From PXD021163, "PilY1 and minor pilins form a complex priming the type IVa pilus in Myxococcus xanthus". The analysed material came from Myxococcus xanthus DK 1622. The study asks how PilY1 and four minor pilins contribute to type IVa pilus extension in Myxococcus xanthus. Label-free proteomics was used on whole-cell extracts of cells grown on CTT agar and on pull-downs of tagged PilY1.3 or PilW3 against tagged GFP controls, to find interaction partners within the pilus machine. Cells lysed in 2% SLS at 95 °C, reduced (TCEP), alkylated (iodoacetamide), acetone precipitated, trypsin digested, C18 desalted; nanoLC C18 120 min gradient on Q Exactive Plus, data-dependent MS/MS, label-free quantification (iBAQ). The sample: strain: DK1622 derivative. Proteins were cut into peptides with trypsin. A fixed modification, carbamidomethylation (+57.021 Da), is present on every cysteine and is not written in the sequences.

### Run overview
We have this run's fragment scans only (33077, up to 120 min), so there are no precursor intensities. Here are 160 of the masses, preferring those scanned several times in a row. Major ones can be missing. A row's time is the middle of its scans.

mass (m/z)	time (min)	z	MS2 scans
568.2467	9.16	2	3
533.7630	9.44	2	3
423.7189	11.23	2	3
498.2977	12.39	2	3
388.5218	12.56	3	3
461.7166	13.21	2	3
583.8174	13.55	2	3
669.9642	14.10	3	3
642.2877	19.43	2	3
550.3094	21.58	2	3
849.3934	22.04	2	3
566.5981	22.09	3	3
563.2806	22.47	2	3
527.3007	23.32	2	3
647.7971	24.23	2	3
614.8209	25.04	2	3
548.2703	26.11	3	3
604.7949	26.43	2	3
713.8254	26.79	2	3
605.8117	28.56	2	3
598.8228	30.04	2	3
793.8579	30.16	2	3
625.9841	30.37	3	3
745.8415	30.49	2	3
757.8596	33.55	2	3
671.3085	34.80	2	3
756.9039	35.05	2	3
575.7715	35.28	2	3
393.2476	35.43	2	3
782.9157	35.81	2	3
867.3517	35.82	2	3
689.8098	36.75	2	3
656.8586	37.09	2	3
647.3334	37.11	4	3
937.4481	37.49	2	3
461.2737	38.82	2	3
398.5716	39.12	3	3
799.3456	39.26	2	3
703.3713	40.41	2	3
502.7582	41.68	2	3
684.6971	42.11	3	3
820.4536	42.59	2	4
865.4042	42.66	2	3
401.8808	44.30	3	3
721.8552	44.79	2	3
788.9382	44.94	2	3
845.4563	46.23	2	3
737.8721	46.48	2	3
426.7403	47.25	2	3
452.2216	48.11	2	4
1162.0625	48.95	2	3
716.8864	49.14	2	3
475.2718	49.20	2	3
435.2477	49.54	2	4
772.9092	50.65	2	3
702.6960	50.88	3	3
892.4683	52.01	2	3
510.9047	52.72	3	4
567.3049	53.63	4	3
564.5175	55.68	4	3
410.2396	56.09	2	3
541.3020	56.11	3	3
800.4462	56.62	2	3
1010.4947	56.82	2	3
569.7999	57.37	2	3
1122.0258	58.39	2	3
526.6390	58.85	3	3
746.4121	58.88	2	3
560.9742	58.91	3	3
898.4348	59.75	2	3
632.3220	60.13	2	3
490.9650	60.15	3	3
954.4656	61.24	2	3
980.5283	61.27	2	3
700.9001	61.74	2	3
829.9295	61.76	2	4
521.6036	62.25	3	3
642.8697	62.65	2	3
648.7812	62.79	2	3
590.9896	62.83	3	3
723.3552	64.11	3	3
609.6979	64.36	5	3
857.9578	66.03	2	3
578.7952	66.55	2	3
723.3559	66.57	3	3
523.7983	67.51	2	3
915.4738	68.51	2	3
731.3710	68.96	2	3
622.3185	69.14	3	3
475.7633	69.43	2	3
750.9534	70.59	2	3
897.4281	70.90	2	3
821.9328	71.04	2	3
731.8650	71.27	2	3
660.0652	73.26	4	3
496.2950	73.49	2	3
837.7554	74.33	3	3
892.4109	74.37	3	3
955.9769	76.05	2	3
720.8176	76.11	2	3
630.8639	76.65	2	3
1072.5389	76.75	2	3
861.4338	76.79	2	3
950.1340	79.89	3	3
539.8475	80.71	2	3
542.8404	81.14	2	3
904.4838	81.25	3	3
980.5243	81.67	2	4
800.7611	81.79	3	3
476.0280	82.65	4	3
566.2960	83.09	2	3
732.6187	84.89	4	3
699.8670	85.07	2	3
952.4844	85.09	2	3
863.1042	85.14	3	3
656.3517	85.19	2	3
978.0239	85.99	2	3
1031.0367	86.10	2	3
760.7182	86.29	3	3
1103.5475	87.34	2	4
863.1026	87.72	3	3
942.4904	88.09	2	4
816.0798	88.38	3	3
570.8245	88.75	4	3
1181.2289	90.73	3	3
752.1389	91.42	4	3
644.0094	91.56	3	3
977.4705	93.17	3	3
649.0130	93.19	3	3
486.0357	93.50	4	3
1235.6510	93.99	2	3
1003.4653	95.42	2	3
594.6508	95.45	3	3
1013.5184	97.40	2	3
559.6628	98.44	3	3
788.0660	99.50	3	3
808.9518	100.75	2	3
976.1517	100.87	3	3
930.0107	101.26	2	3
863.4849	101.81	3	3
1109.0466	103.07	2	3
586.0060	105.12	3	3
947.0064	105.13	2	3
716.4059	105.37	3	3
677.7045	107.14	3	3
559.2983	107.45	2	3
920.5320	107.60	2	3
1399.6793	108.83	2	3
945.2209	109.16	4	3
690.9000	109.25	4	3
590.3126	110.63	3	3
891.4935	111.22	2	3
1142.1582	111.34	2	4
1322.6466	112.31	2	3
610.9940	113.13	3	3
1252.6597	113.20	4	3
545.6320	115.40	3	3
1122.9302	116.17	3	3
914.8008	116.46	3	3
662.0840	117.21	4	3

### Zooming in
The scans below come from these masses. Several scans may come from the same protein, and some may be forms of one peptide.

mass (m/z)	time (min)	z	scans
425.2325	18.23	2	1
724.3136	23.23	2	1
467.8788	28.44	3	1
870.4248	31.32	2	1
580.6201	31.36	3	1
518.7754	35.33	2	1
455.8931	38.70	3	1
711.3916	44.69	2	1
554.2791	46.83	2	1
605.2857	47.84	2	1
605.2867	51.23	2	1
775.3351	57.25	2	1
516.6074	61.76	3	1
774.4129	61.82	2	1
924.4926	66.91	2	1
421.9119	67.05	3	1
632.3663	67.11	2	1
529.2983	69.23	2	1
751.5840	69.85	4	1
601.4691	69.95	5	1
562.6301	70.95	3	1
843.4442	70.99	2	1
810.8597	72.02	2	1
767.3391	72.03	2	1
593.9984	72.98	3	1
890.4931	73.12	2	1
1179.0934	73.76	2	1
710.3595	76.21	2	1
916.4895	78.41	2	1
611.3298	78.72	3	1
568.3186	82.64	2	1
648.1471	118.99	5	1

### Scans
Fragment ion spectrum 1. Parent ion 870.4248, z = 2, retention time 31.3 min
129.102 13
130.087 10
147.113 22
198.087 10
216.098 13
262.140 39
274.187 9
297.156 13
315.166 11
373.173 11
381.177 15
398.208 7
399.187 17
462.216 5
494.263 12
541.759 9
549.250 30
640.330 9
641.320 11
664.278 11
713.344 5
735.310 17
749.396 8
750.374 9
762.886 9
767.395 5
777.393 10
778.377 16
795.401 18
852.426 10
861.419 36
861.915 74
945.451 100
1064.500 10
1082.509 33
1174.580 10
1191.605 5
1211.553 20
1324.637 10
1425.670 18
Possible peptides:
1) QSVTLEHPIADSAEDK (confidence 0.99)
Assigned peaks: y9 945.451; precursor-NH3++ 861.915; y2 262.140; precursor-H2O++ 861.419; y10 1082.509; y5 549.250; y1 147.113; y11 1211.553; b7 795.401; b4-NH3 399.187; y7 735.310; b7-NH3 778.377; b3-H2O 297.156; b2 216.098; y1-H2O 129.102; b9-H2O++ 494.263; y6 664.278; b3 315.166; y3-H2O 373.173; b6-NH3 641.320; y1-NH3 130.087; y10-H2O 1064.500; b2-H2O 198.087; b7-H2O 777.393; y12 1324.637; b11-NH3 1174.580; b6-H2O 640.330; y10++ 541.759; y14++ 762.886; b4-H2O 398.208; y13++ 713.344; b11 1191.605; y4 462.216

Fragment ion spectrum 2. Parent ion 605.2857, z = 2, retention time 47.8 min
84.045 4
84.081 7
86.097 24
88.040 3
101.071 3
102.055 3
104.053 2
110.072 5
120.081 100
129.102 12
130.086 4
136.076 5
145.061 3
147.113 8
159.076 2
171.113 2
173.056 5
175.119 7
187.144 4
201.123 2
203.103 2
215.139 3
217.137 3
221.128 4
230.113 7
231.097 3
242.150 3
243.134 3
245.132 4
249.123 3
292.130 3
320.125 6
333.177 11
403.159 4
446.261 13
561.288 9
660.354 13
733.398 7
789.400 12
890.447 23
Possible peptides:
1) DGFTEVDLGEK (confidence 0.99)
Assigned peaks: F immonium 120.081; L/I immonium 86.097; y8 890.447; y6 660.354; y4 446.261; y1-H2O 129.102; y7 789.400; y3 333.177; y5 561.288; y1 147.113; K-NH3 immonium 84.081; b3 320.125; b2 173.056; E-H2O immonium 84.045; b4-H2O 403.159; FT-CO internal 221.128; y1-NH3 130.086; TE internal 231.097; a3 292.130; a2 145.061; FT internal 249.123; E immonium 102.055; a1 88.040; LG internal 171.113; TE-CO internal 203.103

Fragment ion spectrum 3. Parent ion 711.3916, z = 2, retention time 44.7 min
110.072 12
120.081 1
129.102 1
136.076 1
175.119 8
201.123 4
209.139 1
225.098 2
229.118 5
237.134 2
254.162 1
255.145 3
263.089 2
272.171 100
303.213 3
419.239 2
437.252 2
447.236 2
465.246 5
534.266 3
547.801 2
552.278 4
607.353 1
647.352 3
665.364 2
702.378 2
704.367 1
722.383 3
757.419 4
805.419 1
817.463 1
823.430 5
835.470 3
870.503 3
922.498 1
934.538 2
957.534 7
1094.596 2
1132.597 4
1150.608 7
Possible peptides:
1) EVVHSLGLVTDPR (confidence 0.99)
Assigned peaks: y2 272.171; H immonium 110.072; y1 175.119; b11 1150.608; y9 957.534; b4 465.246; b2 229.118; b11-H2O 1132.597; y7 757.419; b5 552.278; a2 201.123; b6-H2O 647.352; y2-NH3 255.145; y8 870.503; b8 835.470; b5-H2O 534.266; b7 722.383; a4 437.252; y10 1094.596; VH internal 237.134; b6 665.364; HS internal 225.098; b9 934.538; b4-H2O 447.236; y10++ 547.801; y2-H2O 254.162; b8-H2O 817.463; VH-CO internal 209.139; b7-H2O 704.367

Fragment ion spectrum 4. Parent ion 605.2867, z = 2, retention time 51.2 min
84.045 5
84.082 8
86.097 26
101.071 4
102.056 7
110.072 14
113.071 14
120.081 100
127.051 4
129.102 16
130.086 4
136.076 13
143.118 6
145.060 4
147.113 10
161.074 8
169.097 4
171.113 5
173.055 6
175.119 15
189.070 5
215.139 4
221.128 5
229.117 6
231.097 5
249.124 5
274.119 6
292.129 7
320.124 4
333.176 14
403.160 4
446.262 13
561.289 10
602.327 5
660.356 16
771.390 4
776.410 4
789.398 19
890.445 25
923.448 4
Same precursor as scan 2, but 3 min later. The peaks in common include that scan's b3, y1, y3, y4, y5, y6, y7 and y8.
Possible peptides:
1) DGFTEVDLGEK (confidence 0.99)
Assigned peaks: F immonium 120.081; L/I immonium 86.097; y8 890.445; y7 789.398; y1-H2O 129.102; y6 660.356; y3 333.176; y4 446.262; y5 561.289; y1 147.113; K-NH3 immonium 84.082; E immonium 102.056; a3 292.129; LG-CO internal 143.118; EV internal 229.117; b2 173.055; E-H2O immonium 84.045; TE internal 231.097; LG internal 171.113; FT-CO internal 221.128; FT internal 249.124; y7-H2O 771.390; y1-NH3 130.086; a2 145.060; b4-H2O 403.160; b3 320.124

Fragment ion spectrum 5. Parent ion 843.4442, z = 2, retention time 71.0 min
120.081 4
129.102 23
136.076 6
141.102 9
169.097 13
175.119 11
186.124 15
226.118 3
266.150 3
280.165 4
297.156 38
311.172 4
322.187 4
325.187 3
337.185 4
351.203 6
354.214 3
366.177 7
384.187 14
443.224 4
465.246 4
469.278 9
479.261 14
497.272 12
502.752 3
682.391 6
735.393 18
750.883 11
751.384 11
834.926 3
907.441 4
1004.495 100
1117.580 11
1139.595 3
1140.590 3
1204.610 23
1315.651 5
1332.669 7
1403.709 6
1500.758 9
Possible peptides:
1) GKPAQSLPGDWNIFR (confidence 0.99)
Assigned peaks: y8 1004.495; PAQ internal 297.156; y10 1204.610; y5 735.393; b2 186.124; PAQS internal 384.187; b2-NH3 169.097; PAQSL internal 497.272; y1 175.119; y9 1117.580; y13++ isotope 751.384; y13++ 750.883; y13 1500.758; y11 1332.669; y12 1403.709; b7 682.391; y11-NH3 1315.651; y7 907.441; y2 322.187; b5-NH3 465.246; b4-NH3 337.185; F immonium 120.081; y8++ 502.752; b3-NH3 266.150; precursor-NH3++ 834.926; b4 354.214

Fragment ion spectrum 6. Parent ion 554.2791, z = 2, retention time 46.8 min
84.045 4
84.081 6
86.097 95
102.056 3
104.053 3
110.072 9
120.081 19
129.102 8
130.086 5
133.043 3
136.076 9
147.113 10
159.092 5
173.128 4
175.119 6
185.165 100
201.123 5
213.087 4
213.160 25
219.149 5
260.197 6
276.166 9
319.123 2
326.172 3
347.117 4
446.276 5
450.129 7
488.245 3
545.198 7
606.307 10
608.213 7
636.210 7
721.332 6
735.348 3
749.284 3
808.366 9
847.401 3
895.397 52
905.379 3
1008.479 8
Possible peptides:
1) VLSSDCWIK (confidence 0.99)
Assigned peaks: a2 185.165; L/I immonium 86.097; y7 895.397; b2 213.160; y1 147.113; y4 606.307; y6 808.366; y8 1008.479; y1-H2O 129.102; SSDC internal 450.129; K-NH3 immonium 84.081; y2 260.197; y5 721.332; LS internal 201.123; y1-NH3 130.086; y3 446.276; W immonium 159.092; CW internal 347.117; LS-CO internal 173.128; C(cam) immonium 133.043; CW-CO internal 319.123

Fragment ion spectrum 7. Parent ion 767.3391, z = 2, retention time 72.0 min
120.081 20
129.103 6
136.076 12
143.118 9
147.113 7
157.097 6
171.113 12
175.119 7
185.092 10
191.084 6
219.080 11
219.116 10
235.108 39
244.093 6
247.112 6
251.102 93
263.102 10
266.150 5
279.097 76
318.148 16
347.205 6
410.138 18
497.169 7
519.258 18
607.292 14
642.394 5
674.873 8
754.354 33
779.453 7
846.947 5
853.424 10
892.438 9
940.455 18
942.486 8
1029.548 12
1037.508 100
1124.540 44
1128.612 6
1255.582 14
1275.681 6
Possible peptides:
1) DYMSPSVFMETAR (confidence 0.99)
Assigned peaks: y9 1037.508; a2 251.102; b2 279.097; y10 1124.540; y6 754.354; F immonium 120.081; y9++ 519.258; y8 940.455; b3 410.138; y5 607.292; y11 1255.582; Y immonium 136.076; MS internal 219.080; y7 853.424; SP internal 185.092; y1 175.119; b4 497.169; y3 347.205; SP-CO internal 157.097; MS-CO internal 191.084

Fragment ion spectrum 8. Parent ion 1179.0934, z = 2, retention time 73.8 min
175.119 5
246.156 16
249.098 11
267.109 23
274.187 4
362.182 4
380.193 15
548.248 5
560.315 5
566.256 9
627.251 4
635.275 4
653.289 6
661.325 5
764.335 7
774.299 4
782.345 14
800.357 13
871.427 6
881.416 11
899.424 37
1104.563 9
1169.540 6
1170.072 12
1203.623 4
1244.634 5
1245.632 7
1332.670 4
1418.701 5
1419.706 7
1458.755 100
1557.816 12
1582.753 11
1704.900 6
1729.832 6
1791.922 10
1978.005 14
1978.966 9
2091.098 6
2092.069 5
Possible peptides:
1) EHIGESFVPSAVSSLQESGALGR (confidence 0.90)
Assigned peaks: y15 1458.755; b8 899.424; b2 267.109; b3 380.193; b7-H2O 782.345; b7 800.357; y16 1557.816; b8-H2O 881.416; b2-H2O 249.098; y18 1791.922; y11 1104.563; b5 566.256; a8 871.427; b6 653.289; y17 1704.900; b5-H2O 548.248; y1 175.119; y6 560.315; y12 1203.623; b3-H2O 362.182; b6-H2O 635.275

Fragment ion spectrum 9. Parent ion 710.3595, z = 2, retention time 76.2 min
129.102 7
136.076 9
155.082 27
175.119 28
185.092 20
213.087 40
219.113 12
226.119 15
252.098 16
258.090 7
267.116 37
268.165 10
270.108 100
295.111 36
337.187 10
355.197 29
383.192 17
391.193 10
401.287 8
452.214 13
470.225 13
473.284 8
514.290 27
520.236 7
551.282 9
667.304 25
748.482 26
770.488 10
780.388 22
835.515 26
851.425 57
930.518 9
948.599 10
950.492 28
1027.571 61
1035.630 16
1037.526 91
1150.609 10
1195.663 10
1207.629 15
Possible peptides:
1) DPGLSVAIFESER (confidence 0.99)
Assigned peaks: b3 270.108; y9 1037.526; y7 851.425; b2 213.087; a4 355.197; y8 950.492; y1 175.119; PG internal 155.082; y5 667.304; y6 780.388; a2 185.092; b4 383.192; b3-H2O 252.098; y11 1207.629; b5-H2O 452.214; b5 470.225; y3 391.193; PGL internal 268.165; y10 1150.609; b6-H2O 551.282; y4 520.236

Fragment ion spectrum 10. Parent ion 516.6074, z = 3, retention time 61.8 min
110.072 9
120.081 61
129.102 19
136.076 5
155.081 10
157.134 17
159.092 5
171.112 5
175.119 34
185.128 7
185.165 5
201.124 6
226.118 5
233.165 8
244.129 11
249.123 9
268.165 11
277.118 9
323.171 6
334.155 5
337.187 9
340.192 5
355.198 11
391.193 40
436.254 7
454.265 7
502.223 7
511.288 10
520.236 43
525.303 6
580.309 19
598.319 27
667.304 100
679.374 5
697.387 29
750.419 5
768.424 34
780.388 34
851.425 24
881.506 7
Against scan 9, this peptide measures about 128.10 Da heavier. Recurring here: that scan's y1, y3, y4, y5, y6 and y7. Moved by the same mass: that scan's b4 to 511.288 (b5 here), b5 to 598.319 (b6 here).
Possible peptides:
1) KDPGLSVAIFESER (confidence 0.99)
Assigned peaks: y5 667.304; F immonium 120.081; y4 520.236; y3 391.193; y6 780.388; b8 768.424; y1 175.119; b7 697.387; b6 598.319; y7 851.425; b6-H2O 580.309; AI-CO internal 157.134; PGL internal 268.165; PGLS internal 355.198; b2 244.129; PG internal 155.081; b5 511.288; FE-CO internal 249.123; FE internal 277.118; y4-H2O 502.223; AI internal 185.128; PGLSV internal 454.265; b9 881.506; LS internal 201.124; PGLSVA internal 525.303; b3-H2O 323.171; y5++ 334.155; b2-H2O 226.118; b7-H2O++ 340.192; GL internal 171.112; b8-H2O 750.419; b7-H2O 679.374

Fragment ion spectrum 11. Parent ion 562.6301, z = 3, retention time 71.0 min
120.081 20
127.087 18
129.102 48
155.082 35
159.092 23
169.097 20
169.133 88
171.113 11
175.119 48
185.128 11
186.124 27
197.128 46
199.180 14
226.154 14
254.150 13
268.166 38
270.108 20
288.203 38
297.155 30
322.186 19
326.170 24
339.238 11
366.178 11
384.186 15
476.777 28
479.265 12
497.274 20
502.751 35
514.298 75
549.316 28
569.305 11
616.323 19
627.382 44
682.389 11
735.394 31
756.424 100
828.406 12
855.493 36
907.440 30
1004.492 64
Same neutral mass as scan 5, at another charge and at about the same time. Shared peaks include that scan's b2, b7, y1, y2, y5, y7, y8 and y8++.
Possible peptides:
1) GKPAQSLPGDWNIFR (confidence 0.99)
Assigned peaks: y8 1004.492; y1 175.119; LPG internal 268.166; y8++ 502.751; y5 735.394; PAQ internal 297.155; y7 907.440; y4 549.316; b2 186.124; W immonium 159.092; PAQSL internal 497.274; b2-NH3 169.097; F immonium 120.081; PGD internal 270.108; y2 322.186; PAQS internal 384.186; b6 569.305; b7 682.389

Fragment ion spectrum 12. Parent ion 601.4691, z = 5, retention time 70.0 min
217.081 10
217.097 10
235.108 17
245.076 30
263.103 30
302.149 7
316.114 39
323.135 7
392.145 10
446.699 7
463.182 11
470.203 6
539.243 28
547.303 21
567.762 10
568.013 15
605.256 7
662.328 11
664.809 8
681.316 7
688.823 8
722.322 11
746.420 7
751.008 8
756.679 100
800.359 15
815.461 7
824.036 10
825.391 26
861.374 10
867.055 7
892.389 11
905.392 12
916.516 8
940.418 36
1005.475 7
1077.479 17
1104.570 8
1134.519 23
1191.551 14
Possible peptides:
1) AAFDEAMPEQHREDLWHDYDQMLR (confidence 0.99)
Assigned peaks: y17+++ 756.679; DEA internal 316.114; y7 940.418; FD internal 263.103; DE internal 245.076; y8++ 539.243; y6 825.391; y17++ 1134.519; y4 547.303; FD-CO internal 235.108; y8 1077.479; y18+++ 800.359; y21+++ 905.392; y5 662.328; AFDE internal 463.182; DE-CO internal 217.081; y19+++ 824.036; FDE internal 392.145; y10++ 688.823; b6 605.256; y20+++ 867.055; y15+++ 681.316

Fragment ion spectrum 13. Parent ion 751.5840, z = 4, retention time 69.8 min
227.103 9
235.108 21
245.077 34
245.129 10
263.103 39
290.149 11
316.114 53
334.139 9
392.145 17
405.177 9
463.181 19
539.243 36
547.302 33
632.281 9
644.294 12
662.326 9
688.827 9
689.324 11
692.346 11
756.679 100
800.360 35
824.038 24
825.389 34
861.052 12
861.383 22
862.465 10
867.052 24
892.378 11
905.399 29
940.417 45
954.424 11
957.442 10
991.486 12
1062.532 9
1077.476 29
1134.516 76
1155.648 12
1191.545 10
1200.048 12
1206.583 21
The same neutral mass as scan 12, in a different charge state and at about the same time. The peaks in common include that scan's y8++, y10++, y17++, y17+++, y18+++, y19+++, y20+++ and y21+++.
Possible peptides:
1) AAFDEAMPEQHREDLWHDYDQMLR (confidence 0.99)
Assigned peaks: y17+++ 756.679; y17++ 1134.516; DEA internal 316.114; y7 940.417; FD internal 263.103; y8++ 539.243; y18+++ 800.360; y6 825.389; DE internal 245.077; y4 547.302; y21+++ 905.399; y8 1077.476; y20+++ 867.052; y19+++ 824.038; FD-CO internal 235.108; AFDE internal 463.181; FDE internal 392.145; y22+++ 954.424; y10++ isotope 689.324; b3 290.149; y14++ 957.442; y10++ 688.827; y5 662.326; PE internal 227.103; b4 405.177; y9++ 632.281; AFD internal 334.139

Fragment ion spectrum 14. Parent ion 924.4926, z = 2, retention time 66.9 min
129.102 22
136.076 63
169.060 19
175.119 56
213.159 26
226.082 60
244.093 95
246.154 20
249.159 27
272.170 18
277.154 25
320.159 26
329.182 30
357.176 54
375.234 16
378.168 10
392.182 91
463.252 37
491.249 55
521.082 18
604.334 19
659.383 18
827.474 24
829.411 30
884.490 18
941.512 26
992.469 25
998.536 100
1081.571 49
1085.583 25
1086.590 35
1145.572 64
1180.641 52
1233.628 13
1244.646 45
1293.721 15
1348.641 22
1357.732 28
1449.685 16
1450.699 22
Possible peptides:
1) LYDVIVM(+15.99)GGGPAGATLAAR (confidence 0.99)
Assigned peaks: y12 998.536; b3 392.182; y13 1145.572; Y immonium 136.076; y1 175.119; b4 491.249; y14-CH4SO 1180.641; y13-CH4SO 1081.571; y14 1244.646; a4 463.252; y15 1357.732; a2 249.159; VI internal 213.159; y11 941.512; b2 277.154; y9 827.474; y2 246.154; b5 604.334; y10 884.490; y7 659.383; y15-CH4SO 1293.721; YDV internal 378.168

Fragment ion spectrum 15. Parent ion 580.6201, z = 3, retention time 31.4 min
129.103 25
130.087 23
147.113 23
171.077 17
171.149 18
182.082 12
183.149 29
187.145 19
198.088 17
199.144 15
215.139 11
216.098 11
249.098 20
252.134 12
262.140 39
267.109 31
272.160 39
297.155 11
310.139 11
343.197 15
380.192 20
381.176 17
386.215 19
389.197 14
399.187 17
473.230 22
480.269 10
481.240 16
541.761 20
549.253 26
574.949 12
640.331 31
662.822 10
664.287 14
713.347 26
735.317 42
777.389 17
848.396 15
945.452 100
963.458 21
The same neutral mass as scan 1, in a different charge state and at about the same time. The peaks in common include that scan's b2, y1, y2, y5, y7, y9, y10++ and y13++.
Possible peptides:
1) QSVTLEHPIADSAEDK (confidence 0.99)
Assigned peaks: y9 945.452; y7 735.317; y2 262.140; EH internal 267.109; b6-H2O 640.331; y5 549.253; y13++ 713.347; y1-H2O 129.103; y1-NH3 130.087; y1 147.113; y9++ 473.230; EH-H2O internal 249.098; y10++ 541.761; LEH internal 380.192; TL-CO internal 187.145; b7-H2O 777.389; b4-NH3 399.187; b2-H2O 198.088; TLEH internal 481.240; y8 848.396; b7-H2O++ 389.197; precursor-NH3+++ 574.949; b3-H2O 297.155; TL internal 215.139; b2 216.098; y12++ 662.822

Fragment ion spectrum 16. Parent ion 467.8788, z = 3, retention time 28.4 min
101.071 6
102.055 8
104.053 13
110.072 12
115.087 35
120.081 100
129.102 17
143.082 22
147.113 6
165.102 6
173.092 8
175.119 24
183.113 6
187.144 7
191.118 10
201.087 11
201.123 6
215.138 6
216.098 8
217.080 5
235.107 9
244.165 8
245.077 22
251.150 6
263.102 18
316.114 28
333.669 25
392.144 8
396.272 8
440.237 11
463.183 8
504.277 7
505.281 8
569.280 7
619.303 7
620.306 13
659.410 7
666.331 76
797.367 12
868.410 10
Possible peptides:
1) AAFDEAMPEQHR (confidence 0.99)
Assigned peaks: F immonium 120.081; y5 666.331; a2 115.087; DEA internal 316.114; y5++ 333.669; y1 175.119; DE internal 245.077; b2 143.082; FD internal 263.102; M immonium 104.053; H immonium 110.072; y6 797.367; y3 440.237; EA internal 201.087; y7 868.410; FD-CO internal 235.107; E immonium 102.055; FDE internal 392.144; AFDE internal 463.183; EA-CO internal 173.092; y4 569.280; Q immonium 101.071; DE-CO internal 217.080

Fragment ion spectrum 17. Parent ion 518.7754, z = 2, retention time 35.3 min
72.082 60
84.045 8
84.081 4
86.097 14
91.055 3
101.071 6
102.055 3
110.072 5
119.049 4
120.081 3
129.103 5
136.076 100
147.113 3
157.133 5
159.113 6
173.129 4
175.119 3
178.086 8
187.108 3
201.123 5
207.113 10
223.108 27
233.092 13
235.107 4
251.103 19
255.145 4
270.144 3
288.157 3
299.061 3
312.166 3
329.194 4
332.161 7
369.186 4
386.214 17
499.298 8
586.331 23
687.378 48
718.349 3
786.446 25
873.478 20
Possible peptides:
1) YSVTSLGGPR (confidence 0.99)
Assigned peaks: Y immonium 136.076; V immonium 72.082; y7 687.378; a2 223.108; y8 786.446; y6 586.331; y9 873.478; b2 251.103; y4 386.214; L/I immonium 86.097; b2-H2O 233.092; y5 499.298; b3-H2O 332.161; SV-CO internal 159.113; VT internal 201.123; VT-CO internal 173.129; y2-NH3 255.145; y4-NH3 369.186; y3 329.194; SVT-H2O internal 270.144; SV internal 187.108; y3-NH3 312.166; y1 175.119; SVT internal 288.157

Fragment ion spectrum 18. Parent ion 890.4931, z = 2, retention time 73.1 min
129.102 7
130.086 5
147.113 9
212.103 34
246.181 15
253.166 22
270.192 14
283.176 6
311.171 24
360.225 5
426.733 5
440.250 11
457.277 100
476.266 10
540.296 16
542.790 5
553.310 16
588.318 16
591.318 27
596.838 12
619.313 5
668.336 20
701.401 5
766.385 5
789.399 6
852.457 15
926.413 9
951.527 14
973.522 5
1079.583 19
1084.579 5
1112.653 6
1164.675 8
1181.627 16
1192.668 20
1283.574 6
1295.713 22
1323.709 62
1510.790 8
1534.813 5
Possible peptides:
1) LRPADDALVQLMPNVK (confidence 0.99)
Assigned peaks: y4 457.277; b12 1323.709; PN internal 212.103; PNV internal 311.171; a12 1295.713; b2-NH3 253.166; b11 1192.668; b6 668.336; b10 1079.583; b5 553.310; b10++ 540.296; y5 588.318; y2 246.181; b8 852.457; b9 951.527; b2 270.192; b11++ 596.838; y4-NH3 440.250; b9++ 476.266; y1 147.113; a11 1164.675; y14 1510.790; y1-H2O 129.102; y10 1112.653; b14 1534.813; y1-NH3 130.086; y3 360.225; y6 701.401; b8++ 426.733

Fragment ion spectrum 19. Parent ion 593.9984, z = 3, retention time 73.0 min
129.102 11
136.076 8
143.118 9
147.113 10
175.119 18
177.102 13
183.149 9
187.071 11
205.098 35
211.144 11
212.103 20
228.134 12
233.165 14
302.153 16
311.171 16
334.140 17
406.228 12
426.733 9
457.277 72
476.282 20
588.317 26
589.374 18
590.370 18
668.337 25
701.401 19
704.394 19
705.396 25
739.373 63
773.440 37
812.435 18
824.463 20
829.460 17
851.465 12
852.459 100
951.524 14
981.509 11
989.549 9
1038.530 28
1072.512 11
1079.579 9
Same neutral mass as scan 18, at another charge and at about the same time. Shared peaks include that scan's b8, b8++, b9, b10, y1, y4, y5 and y6.
Possible peptides:
1) LRPADDALVQLMPNVK (confidence 0.99)
Assigned peaks: b8 852.459; y4 457.277; b7 739.373; y5 588.317; b6 668.337; PN internal 212.103; a8 824.463; y6 701.401; b3-H2O++ 175.119; y7-NH3 812.435; y7 829.460; PNV internal 311.171; b9 951.524; VQ internal 228.134; y1-H2O 129.102; AD internal 187.071; y1 147.113; b8++ 426.733; b10 1079.579

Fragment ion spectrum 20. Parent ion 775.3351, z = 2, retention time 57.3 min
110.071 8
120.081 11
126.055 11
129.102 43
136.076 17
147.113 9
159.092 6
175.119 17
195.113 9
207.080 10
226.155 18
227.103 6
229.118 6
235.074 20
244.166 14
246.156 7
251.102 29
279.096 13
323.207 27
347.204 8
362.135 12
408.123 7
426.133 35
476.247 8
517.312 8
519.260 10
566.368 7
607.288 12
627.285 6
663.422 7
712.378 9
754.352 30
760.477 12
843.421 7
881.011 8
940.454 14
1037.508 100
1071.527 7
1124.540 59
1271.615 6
Relative to scan 7, the neutral mass is about 15.99 Da heavier. The peaks in common include that scan's y1, y3, y5, y6, y8, y9, y9++ and y10. Moved by the same mass: scan 7's b3 to 426.133.
Possible peptides:
1) DYM(+15.99)SPSVFMETAR (confidence 0.99)
Assigned peaks: y9 1037.508; y10 1124.540; b3 426.133; y6 754.352; a2 251.102; M(+15.99)S internal 235.074; y1 175.119; Y immonium 136.076; y8 940.454; b2 279.096; b3-CH4SO 362.135; y5 607.288; F immonium 120.081; y9++ 519.260; M(+15.99)S-CO internal 207.080; y3 347.204; y4 476.247; b3-H2O 408.123; y2 246.156; y11-H2O++ 627.285

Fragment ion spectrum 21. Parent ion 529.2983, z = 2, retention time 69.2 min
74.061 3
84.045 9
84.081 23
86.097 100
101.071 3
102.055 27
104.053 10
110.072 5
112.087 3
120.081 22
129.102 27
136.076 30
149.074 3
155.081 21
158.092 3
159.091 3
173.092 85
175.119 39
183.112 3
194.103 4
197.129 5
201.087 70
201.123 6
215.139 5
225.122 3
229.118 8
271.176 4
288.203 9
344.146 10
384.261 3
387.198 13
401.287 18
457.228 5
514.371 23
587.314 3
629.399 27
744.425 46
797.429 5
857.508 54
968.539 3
Possible peptides:
1) AELDDILLR (confidence 0.99)
Assigned peaks: L/I immonium 86.097; a2 173.092; b2 201.087; y7 857.508; y6 744.425; y1 175.119; y5 629.399; E immonium 102.055; y4 514.371; y3 401.287; LDD internal 344.146; E-H2O immonium 84.045; y2 288.203; LD internal 229.118; LD-CO internal 201.123; LDDI internal 457.228; y2-NH3 271.176; y1-NH3 158.092; y8-H2O 968.539; R-NH3 immonium 112.087; y3-NH3 384.261

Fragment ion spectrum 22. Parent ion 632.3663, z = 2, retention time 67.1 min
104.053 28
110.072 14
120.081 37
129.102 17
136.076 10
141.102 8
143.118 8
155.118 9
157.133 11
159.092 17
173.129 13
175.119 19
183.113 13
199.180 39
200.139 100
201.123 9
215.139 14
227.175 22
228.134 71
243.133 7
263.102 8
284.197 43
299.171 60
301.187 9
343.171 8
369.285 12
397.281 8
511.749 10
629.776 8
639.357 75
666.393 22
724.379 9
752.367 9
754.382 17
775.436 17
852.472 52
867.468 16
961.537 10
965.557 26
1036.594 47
Possible peptides:
1) NIAIWSYIRK (confidence 0.90)
Assigned peaks: a2 200.139; b2 228.134; b3 299.171; y6 852.472; y8 1036.594; y7 965.557; y5 666.393; y1-H2O 129.102; W immonium 159.092; Y immonium 136.076

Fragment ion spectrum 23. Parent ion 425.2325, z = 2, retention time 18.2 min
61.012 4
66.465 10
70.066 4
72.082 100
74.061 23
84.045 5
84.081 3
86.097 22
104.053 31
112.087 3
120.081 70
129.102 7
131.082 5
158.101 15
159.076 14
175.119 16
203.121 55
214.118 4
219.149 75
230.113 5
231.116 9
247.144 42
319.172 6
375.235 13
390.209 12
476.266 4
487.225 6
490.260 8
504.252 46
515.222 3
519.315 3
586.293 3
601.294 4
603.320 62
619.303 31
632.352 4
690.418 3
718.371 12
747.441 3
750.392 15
Possible peptides:
1) VFVNASGR (confidence 0.99)
Assigned peaks: V immonium 72.082; a2 219.149; F immonium 120.081; y6 603.320; y5 504.252; b2 247.144; y1 175.119; y7 750.392; AS internal 159.076; y4 390.209; y5-NH3 487.225; y3 319.172; AS-CO internal 131.082; VN internal 214.118; b6-NH3 601.294; y6-NH3 586.293; R-NH3 immonium 112.087

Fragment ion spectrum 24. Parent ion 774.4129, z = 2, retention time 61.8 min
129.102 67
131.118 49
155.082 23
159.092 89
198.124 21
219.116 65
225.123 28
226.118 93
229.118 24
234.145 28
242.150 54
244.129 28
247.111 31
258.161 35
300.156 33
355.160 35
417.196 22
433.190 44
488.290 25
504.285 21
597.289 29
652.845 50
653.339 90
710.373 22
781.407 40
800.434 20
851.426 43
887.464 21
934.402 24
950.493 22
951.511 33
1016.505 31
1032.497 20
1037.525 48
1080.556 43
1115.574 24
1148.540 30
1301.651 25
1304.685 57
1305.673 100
Relative to scan 9, the neutral mass is about 128.11 Da heavier. Recurring here: that scan's y7, y8 and y9.
Possible peptides:
1) KDPGLSVAIFESER (confidence 0.90)
Assigned peaks: b2-H2O 226.118; y12 1304.685; y12++ 652.845; y9 1037.525; y7 851.426; b2 244.129; y8 950.493
Likely also present: IQPQEGIALSFESK/2 at m/z 773.91, with y2 234.145; b2 242.150; y5 597.289; y6 710.373; y7 781.407; y9 951.511; y10 1080.556; y12 1305.673

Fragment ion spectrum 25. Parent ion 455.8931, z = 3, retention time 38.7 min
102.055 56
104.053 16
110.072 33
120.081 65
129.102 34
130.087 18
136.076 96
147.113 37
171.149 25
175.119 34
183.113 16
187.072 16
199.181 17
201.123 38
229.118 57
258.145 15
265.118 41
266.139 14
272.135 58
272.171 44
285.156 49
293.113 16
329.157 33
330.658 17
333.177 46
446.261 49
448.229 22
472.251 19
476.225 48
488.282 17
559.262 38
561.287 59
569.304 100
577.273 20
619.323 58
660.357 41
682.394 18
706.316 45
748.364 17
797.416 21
Compared with scan 4, the neutral mass is about 156.10 Da heavier. Recurring here: scan 4's y1, y3, y4, y5 and y6. Shifted by that mass: scan 4's b2 to 329.157 (b3 here), b3 to 476.225 (b4 here).
Possible peptides:
1) RDGFTEVDLGEK (confidence 0.99)
Assigned peaks: F immonium 120.081; y5 561.287; b2 272.135; E immonium 102.055; y4 446.261; b4 476.225; y3 333.177; b6 706.316; y6 660.357; b5-H2O 559.262; y1 147.113; y1-H2O 129.102; b3 329.157; a4 448.229; b5 577.273; y1-NH3 130.087; y2-H2O 258.145

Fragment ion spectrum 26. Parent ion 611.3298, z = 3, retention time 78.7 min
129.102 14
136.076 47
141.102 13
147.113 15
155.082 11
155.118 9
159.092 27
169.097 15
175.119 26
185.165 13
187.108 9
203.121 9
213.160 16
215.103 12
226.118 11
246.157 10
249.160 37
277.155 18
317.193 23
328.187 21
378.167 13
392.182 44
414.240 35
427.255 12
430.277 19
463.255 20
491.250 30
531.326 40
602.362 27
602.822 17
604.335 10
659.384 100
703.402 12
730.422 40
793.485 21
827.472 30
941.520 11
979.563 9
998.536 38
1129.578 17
Against scan 14, this peptide measures about 16.00 Da lighter. Recurring here: scan 14's b4, b5, y1, y2, y7, y9, y11 and y12. Moved by the same mass: that scan's y13 to 1129.578.
Possible peptides:
1) LYDVIVMGGGPAGATLAAR (confidence 0.99)
Assigned peaks: y7 659.384; Y immonium 136.076; b3 392.182; y5 531.326; y8 730.422; y12 998.536; a2 249.160; y9++ 414.240; b4 491.250; y9 827.472; y6 602.362; y1 175.119; y3 317.193; DVI internal 328.187; a4 463.255; y4 430.277; b2 277.155; y13 1129.578; VI internal 213.160; PA internal 169.097; PA-CO internal 141.102; YDV internal 378.167; VI-CO internal 185.165; b6 703.402; DV internal 215.103; DVIV internal 427.255; GPA internal 226.118; y11 941.520; GP internal 155.082; b5 604.335; y2 246.157; DV-CO internal 187.108

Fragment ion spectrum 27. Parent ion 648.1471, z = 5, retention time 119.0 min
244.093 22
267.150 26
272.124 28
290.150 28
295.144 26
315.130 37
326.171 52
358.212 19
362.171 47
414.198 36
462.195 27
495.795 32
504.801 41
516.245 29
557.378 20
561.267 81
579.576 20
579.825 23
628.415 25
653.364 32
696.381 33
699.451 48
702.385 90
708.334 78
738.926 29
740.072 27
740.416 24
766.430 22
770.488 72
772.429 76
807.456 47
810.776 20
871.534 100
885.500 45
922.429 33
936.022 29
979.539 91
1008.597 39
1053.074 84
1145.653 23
Possible peptides:
1) VGDAAFFVDPLFSTGVHFALHHTAAAAVLVR (confidence 0.99)
Assigned peaks: y9 871.534; y19++ 979.539; y20+++ 702.385; y20++ 1053.074; b6 561.267; b7 708.334; y22+++ 772.429; y8 770.488; DPL internal 326.171; y7 699.451; y15++ 807.456; FVD internal 362.171; y17++ 885.500; y10++ 504.801; y10 1008.597; GDAA internal 315.130; b5 414.198; b9 922.429; y10-H2O++ 495.795; y19+++ 653.364; y14++ 738.926; y18++ 936.022; AAF internal 290.150; b3 272.124; y21+++ 740.072; FF internal 295.144; FF-CO internal 267.150; y6 628.415; y11 1145.653; GDA internal 244.093; y23+++ 810.776; y5 557.378; PLF internal 358.212

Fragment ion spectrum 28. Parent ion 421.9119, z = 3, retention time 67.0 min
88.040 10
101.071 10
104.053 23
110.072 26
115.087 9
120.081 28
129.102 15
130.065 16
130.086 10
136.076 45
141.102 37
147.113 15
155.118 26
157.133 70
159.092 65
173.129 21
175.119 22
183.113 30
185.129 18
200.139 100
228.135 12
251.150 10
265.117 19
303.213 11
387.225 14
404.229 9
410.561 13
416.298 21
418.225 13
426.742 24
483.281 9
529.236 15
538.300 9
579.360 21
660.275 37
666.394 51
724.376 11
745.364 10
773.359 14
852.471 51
Same neutral mass as scan 22, at another charge and at about the same time. Recurring here: scan 22's b2, y5 and y6.
Possible peptides:
1) NIAIWSYIRK (confidence 0.99)
Assigned peaks: a2 200.139; IA-CO internal 157.133; W immonium 159.092; y5 666.394; y6 852.471; Y immonium 136.076; y6++ 426.742; y3 416.298; y4 579.360; IA internal 185.129; y1 147.113; y1-H2O 129.102; y6-NH3++ 418.225; b2 228.135; y2 303.213; y1-NH3 130.086; y7++ 483.281

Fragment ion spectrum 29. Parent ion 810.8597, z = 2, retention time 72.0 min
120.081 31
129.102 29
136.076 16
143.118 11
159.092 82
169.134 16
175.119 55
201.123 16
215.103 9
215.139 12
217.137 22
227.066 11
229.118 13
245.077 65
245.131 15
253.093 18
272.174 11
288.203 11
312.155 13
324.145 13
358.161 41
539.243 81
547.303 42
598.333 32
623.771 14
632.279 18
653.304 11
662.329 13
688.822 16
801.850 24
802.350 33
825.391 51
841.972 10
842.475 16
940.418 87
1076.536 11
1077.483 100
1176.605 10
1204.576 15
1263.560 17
Compared with scan 13, this peptide measures about 1382.60 Da lighter. The peaks in common include scan 13's y4, y5, y6, y7, y8, y8++, y9++ and y10++.
Possible peptides:
1) EDLWHDYDQMLR (confidence 0.99)
Assigned peaks: y8 1077.483; y7 940.418; W immonium 159.092; y8++ 539.243; b2 245.077; y1 175.119; y6 825.391; y4 547.303; b3 358.161; precursor-NH3++ 802.350; precursor-H2O++ 801.850; ML-CO internal 217.137; y9++ 632.279; HD internal 253.093; y9 1263.560; DL-CO internal 201.123; y10++ 688.822; Y immonium 136.076; ML internal 245.131; y9-NH3++ 623.771; WH internal 324.145; y5 662.329; DL internal 229.118; y2 288.203; b2-H2O 227.066

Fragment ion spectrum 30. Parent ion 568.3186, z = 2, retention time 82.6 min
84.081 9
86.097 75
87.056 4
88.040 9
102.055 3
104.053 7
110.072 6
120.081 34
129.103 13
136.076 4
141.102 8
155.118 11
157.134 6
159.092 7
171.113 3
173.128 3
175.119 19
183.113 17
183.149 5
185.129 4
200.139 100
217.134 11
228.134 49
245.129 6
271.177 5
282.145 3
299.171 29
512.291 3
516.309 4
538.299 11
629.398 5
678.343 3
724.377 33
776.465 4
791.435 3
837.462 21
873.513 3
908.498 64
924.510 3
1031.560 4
Against scan 28, this peptide measures about 128.09 Da lighter. Shared peaks include that scan's b2. Shifted by that mass: scan 28's y2 to 175.119 (y1 here), y5 to 538.299 (y4 here), y6 to 724.377 (y5 here).
Possible peptides:
1) NIAIWSYIR (confidence 0.99)
Assigned peaks: a2 200.139; L/I immonium 86.097; y7 908.498; b2 228.134; y5 724.377; b3 299.171; y6 837.462; y1 175.119; y4 538.299; W immonium 159.092; IA-CO internal 157.134; a3 271.177; Y immonium 136.076; IA internal 185.129; a1 87.056; b3-NH3 282.145

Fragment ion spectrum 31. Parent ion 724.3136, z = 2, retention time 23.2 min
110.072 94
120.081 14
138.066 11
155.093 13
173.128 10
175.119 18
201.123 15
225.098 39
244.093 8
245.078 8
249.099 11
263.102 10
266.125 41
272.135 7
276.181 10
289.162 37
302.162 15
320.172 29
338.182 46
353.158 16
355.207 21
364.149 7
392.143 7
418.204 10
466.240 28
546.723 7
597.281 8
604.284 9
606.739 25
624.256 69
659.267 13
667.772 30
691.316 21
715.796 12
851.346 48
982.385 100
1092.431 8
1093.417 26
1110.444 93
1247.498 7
Possible peptides:
1) ISHQMCSWENR (confidence 0.99)
Assigned peaks: y7 982.385; H immonium 110.072; y8 1110.444; y9++ 624.256; y6 851.346; b3 338.182; HQ internal 266.125; SH internal 225.098; y2 289.162; y10++ 667.772; b3-H2O 320.172; b4 466.240; y8-NH3 1093.417; y5 691.316; y1 175.119; SHQ internal 353.158; b2 201.123; precursor-NH3++ 715.796; y3 418.204; a2 173.128; y4 604.284; b5 597.281; y8-H2O 1092.431; EN internal 244.093; y9 1247.498; y2-NH3 272.135; y8-H2O++ 546.723

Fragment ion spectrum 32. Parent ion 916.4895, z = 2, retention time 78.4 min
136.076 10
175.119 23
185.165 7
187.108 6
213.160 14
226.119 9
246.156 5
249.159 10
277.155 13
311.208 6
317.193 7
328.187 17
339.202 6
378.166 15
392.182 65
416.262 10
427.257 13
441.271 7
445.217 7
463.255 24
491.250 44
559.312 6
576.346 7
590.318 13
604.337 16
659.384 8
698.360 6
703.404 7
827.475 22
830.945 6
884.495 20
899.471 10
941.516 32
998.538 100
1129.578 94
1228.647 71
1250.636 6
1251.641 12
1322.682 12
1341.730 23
Same neutral mass as scan 26, in a different charge state and at about the same time. Recurring here: scan 26's y1, y2, y3, y7, y9, y11, y12 and y13.
Possible peptides:
1) LYDVIVMGGGPAGATLAAR (confidence 0.99)
Assigned peaks: y12 998.538; y13 1129.578; y14 1228.647; b3 392.182; b4 491.250; y11 941.516; a4 463.255; y15 1341.730; y1 175.119; y9 827.475; y10 884.495; DVI internal 328.187; b5 604.337; YDV internal 378.166; VI internal 213.160; DVIV internal 427.257; b2 277.155; Y immonium 136.076; a2 249.159; GPA internal 226.119; y7 659.384; VI-CO internal 185.165; y3 317.193; b6 703.404; y2 246.156

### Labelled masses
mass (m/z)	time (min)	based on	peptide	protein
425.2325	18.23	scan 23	VFVNASGR	Tryptophan halogenase (Q1DCT1)
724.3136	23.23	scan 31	ISHQMCSWENR	Tryptophan halogenase (Q1DCT1)
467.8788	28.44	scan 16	AAFDEAMPEQHR	Tryptophan halogenase (Q1DCT1)
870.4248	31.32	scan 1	QSVTLEHPIADSAEDK	Tryptophan halogenase (Q1DCT1)
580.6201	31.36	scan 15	QSVTLEHPIADSAEDK	Tryptophan halogenase (Q1DCT1)
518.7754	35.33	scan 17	YSVTSLGGPR	Tryptophan halogenase (Q1DCT1)
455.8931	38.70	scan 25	RDGFTEVDLGEK	Tryptophan halogenase (Q1DCT1)
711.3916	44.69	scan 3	EVVHSLGLVTDPR	Tryptophan halogenase (Q1DCT1)
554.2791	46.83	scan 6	VLSSDCWIK	Tryptophan halogenase (Q1DCT1)
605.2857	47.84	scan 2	DGFTEVDLGEK	Tryptophan halogenase (Q1DCT1)
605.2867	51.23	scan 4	DGFTEVDLGEK	Tryptophan halogenase (Q1DCT1)
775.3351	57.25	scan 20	DYM(+15.99)SPSVFMETAR	Tryptophan halogenase (Q1DCT1)
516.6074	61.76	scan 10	KDPGLSVAIFESER	Tryptophan halogenase (Q1DCT1)
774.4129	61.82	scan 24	KDPGLSVAIFESER	Tryptophan halogenase (Q1DCT1)
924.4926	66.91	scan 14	LYDVIVM(+15.99)GGGPAGATLAAR	Tryptophan halogenase (Q1DCT1)
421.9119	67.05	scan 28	NIAIWSYIRK	Tryptophan halogenase (Q1DCT1)
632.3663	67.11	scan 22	NIAIWSYIRK	Tryptophan halogenase (Q1DCT1)
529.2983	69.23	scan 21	AELDDILLR	Tryptophan halogenase (Q1DCT1)
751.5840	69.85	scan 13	AAFDEAMPEQHREDLWHDYDQMLR	Tryptophan halogenase (Q1DCT1)
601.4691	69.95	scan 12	AAFDEAMPEQHREDLWHDYDQMLR	Tryptophan halogenase (Q1DCT1)
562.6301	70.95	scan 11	GKPAQSLPGDWNIFR	Tryptophan halogenase (Q1DCT1)
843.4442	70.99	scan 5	GKPAQSLPGDWNIFR	Tryptophan halogenase (Q1DCT1)
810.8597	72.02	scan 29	EDLWHDYDQMLR	Tryptophan halogenase (Q1DCT1)
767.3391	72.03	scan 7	DYMSPSVFMETAR	Tryptophan halogenase (Q1DCT1)
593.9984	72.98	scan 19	LRPADDALVQLMPNVK	Tryptophan halogenase (Q1DCT1)
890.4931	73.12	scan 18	LRPADDALVQLMPNVK	Tryptophan halogenase (Q1DCT1)
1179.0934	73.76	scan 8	EHIGESFVPSAVSSLQESGALGR	Tryptophan halogenase (Q1DCT1)
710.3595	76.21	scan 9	DPGLSVAIFESER	Tryptophan halogenase (Q1DCT1)
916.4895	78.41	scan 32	LYDVIVMGGGPAGATLAAR	Tryptophan halogenase (Q1DCT1)
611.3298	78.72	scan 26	LYDVIVMGGGPAGATLAAR	Tryptophan halogenase (Q1DCT1)
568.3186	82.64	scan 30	NIAIWSYIR	Tryptophan halogenase (Q1DCT1)
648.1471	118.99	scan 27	VGDAAFFVDPLFSTGVHFALHHTAAAAVLVR	Tryptophan halogenase (Q1DCT1)

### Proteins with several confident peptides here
- Scans 1, 2, 3, 4, 5, 6, 7, 8, 9, 10, 11, 12, 13, 14, 15, 16, 17, 18, 19, 20, 21, 22, 23, 24, 25, 26, 27, 28, 29, 30, 31 and 32: 22 peptides of Tryptophan halogenase (MXAN_1285, Q1DCT1). These scans cover residues 28-46, 49-62, 66-97, 135-143, 164-175, 182-199, 207-231, 262-274, 281-293, 321-331, 335-389, 474-489 and 492-507 of its 604 residues.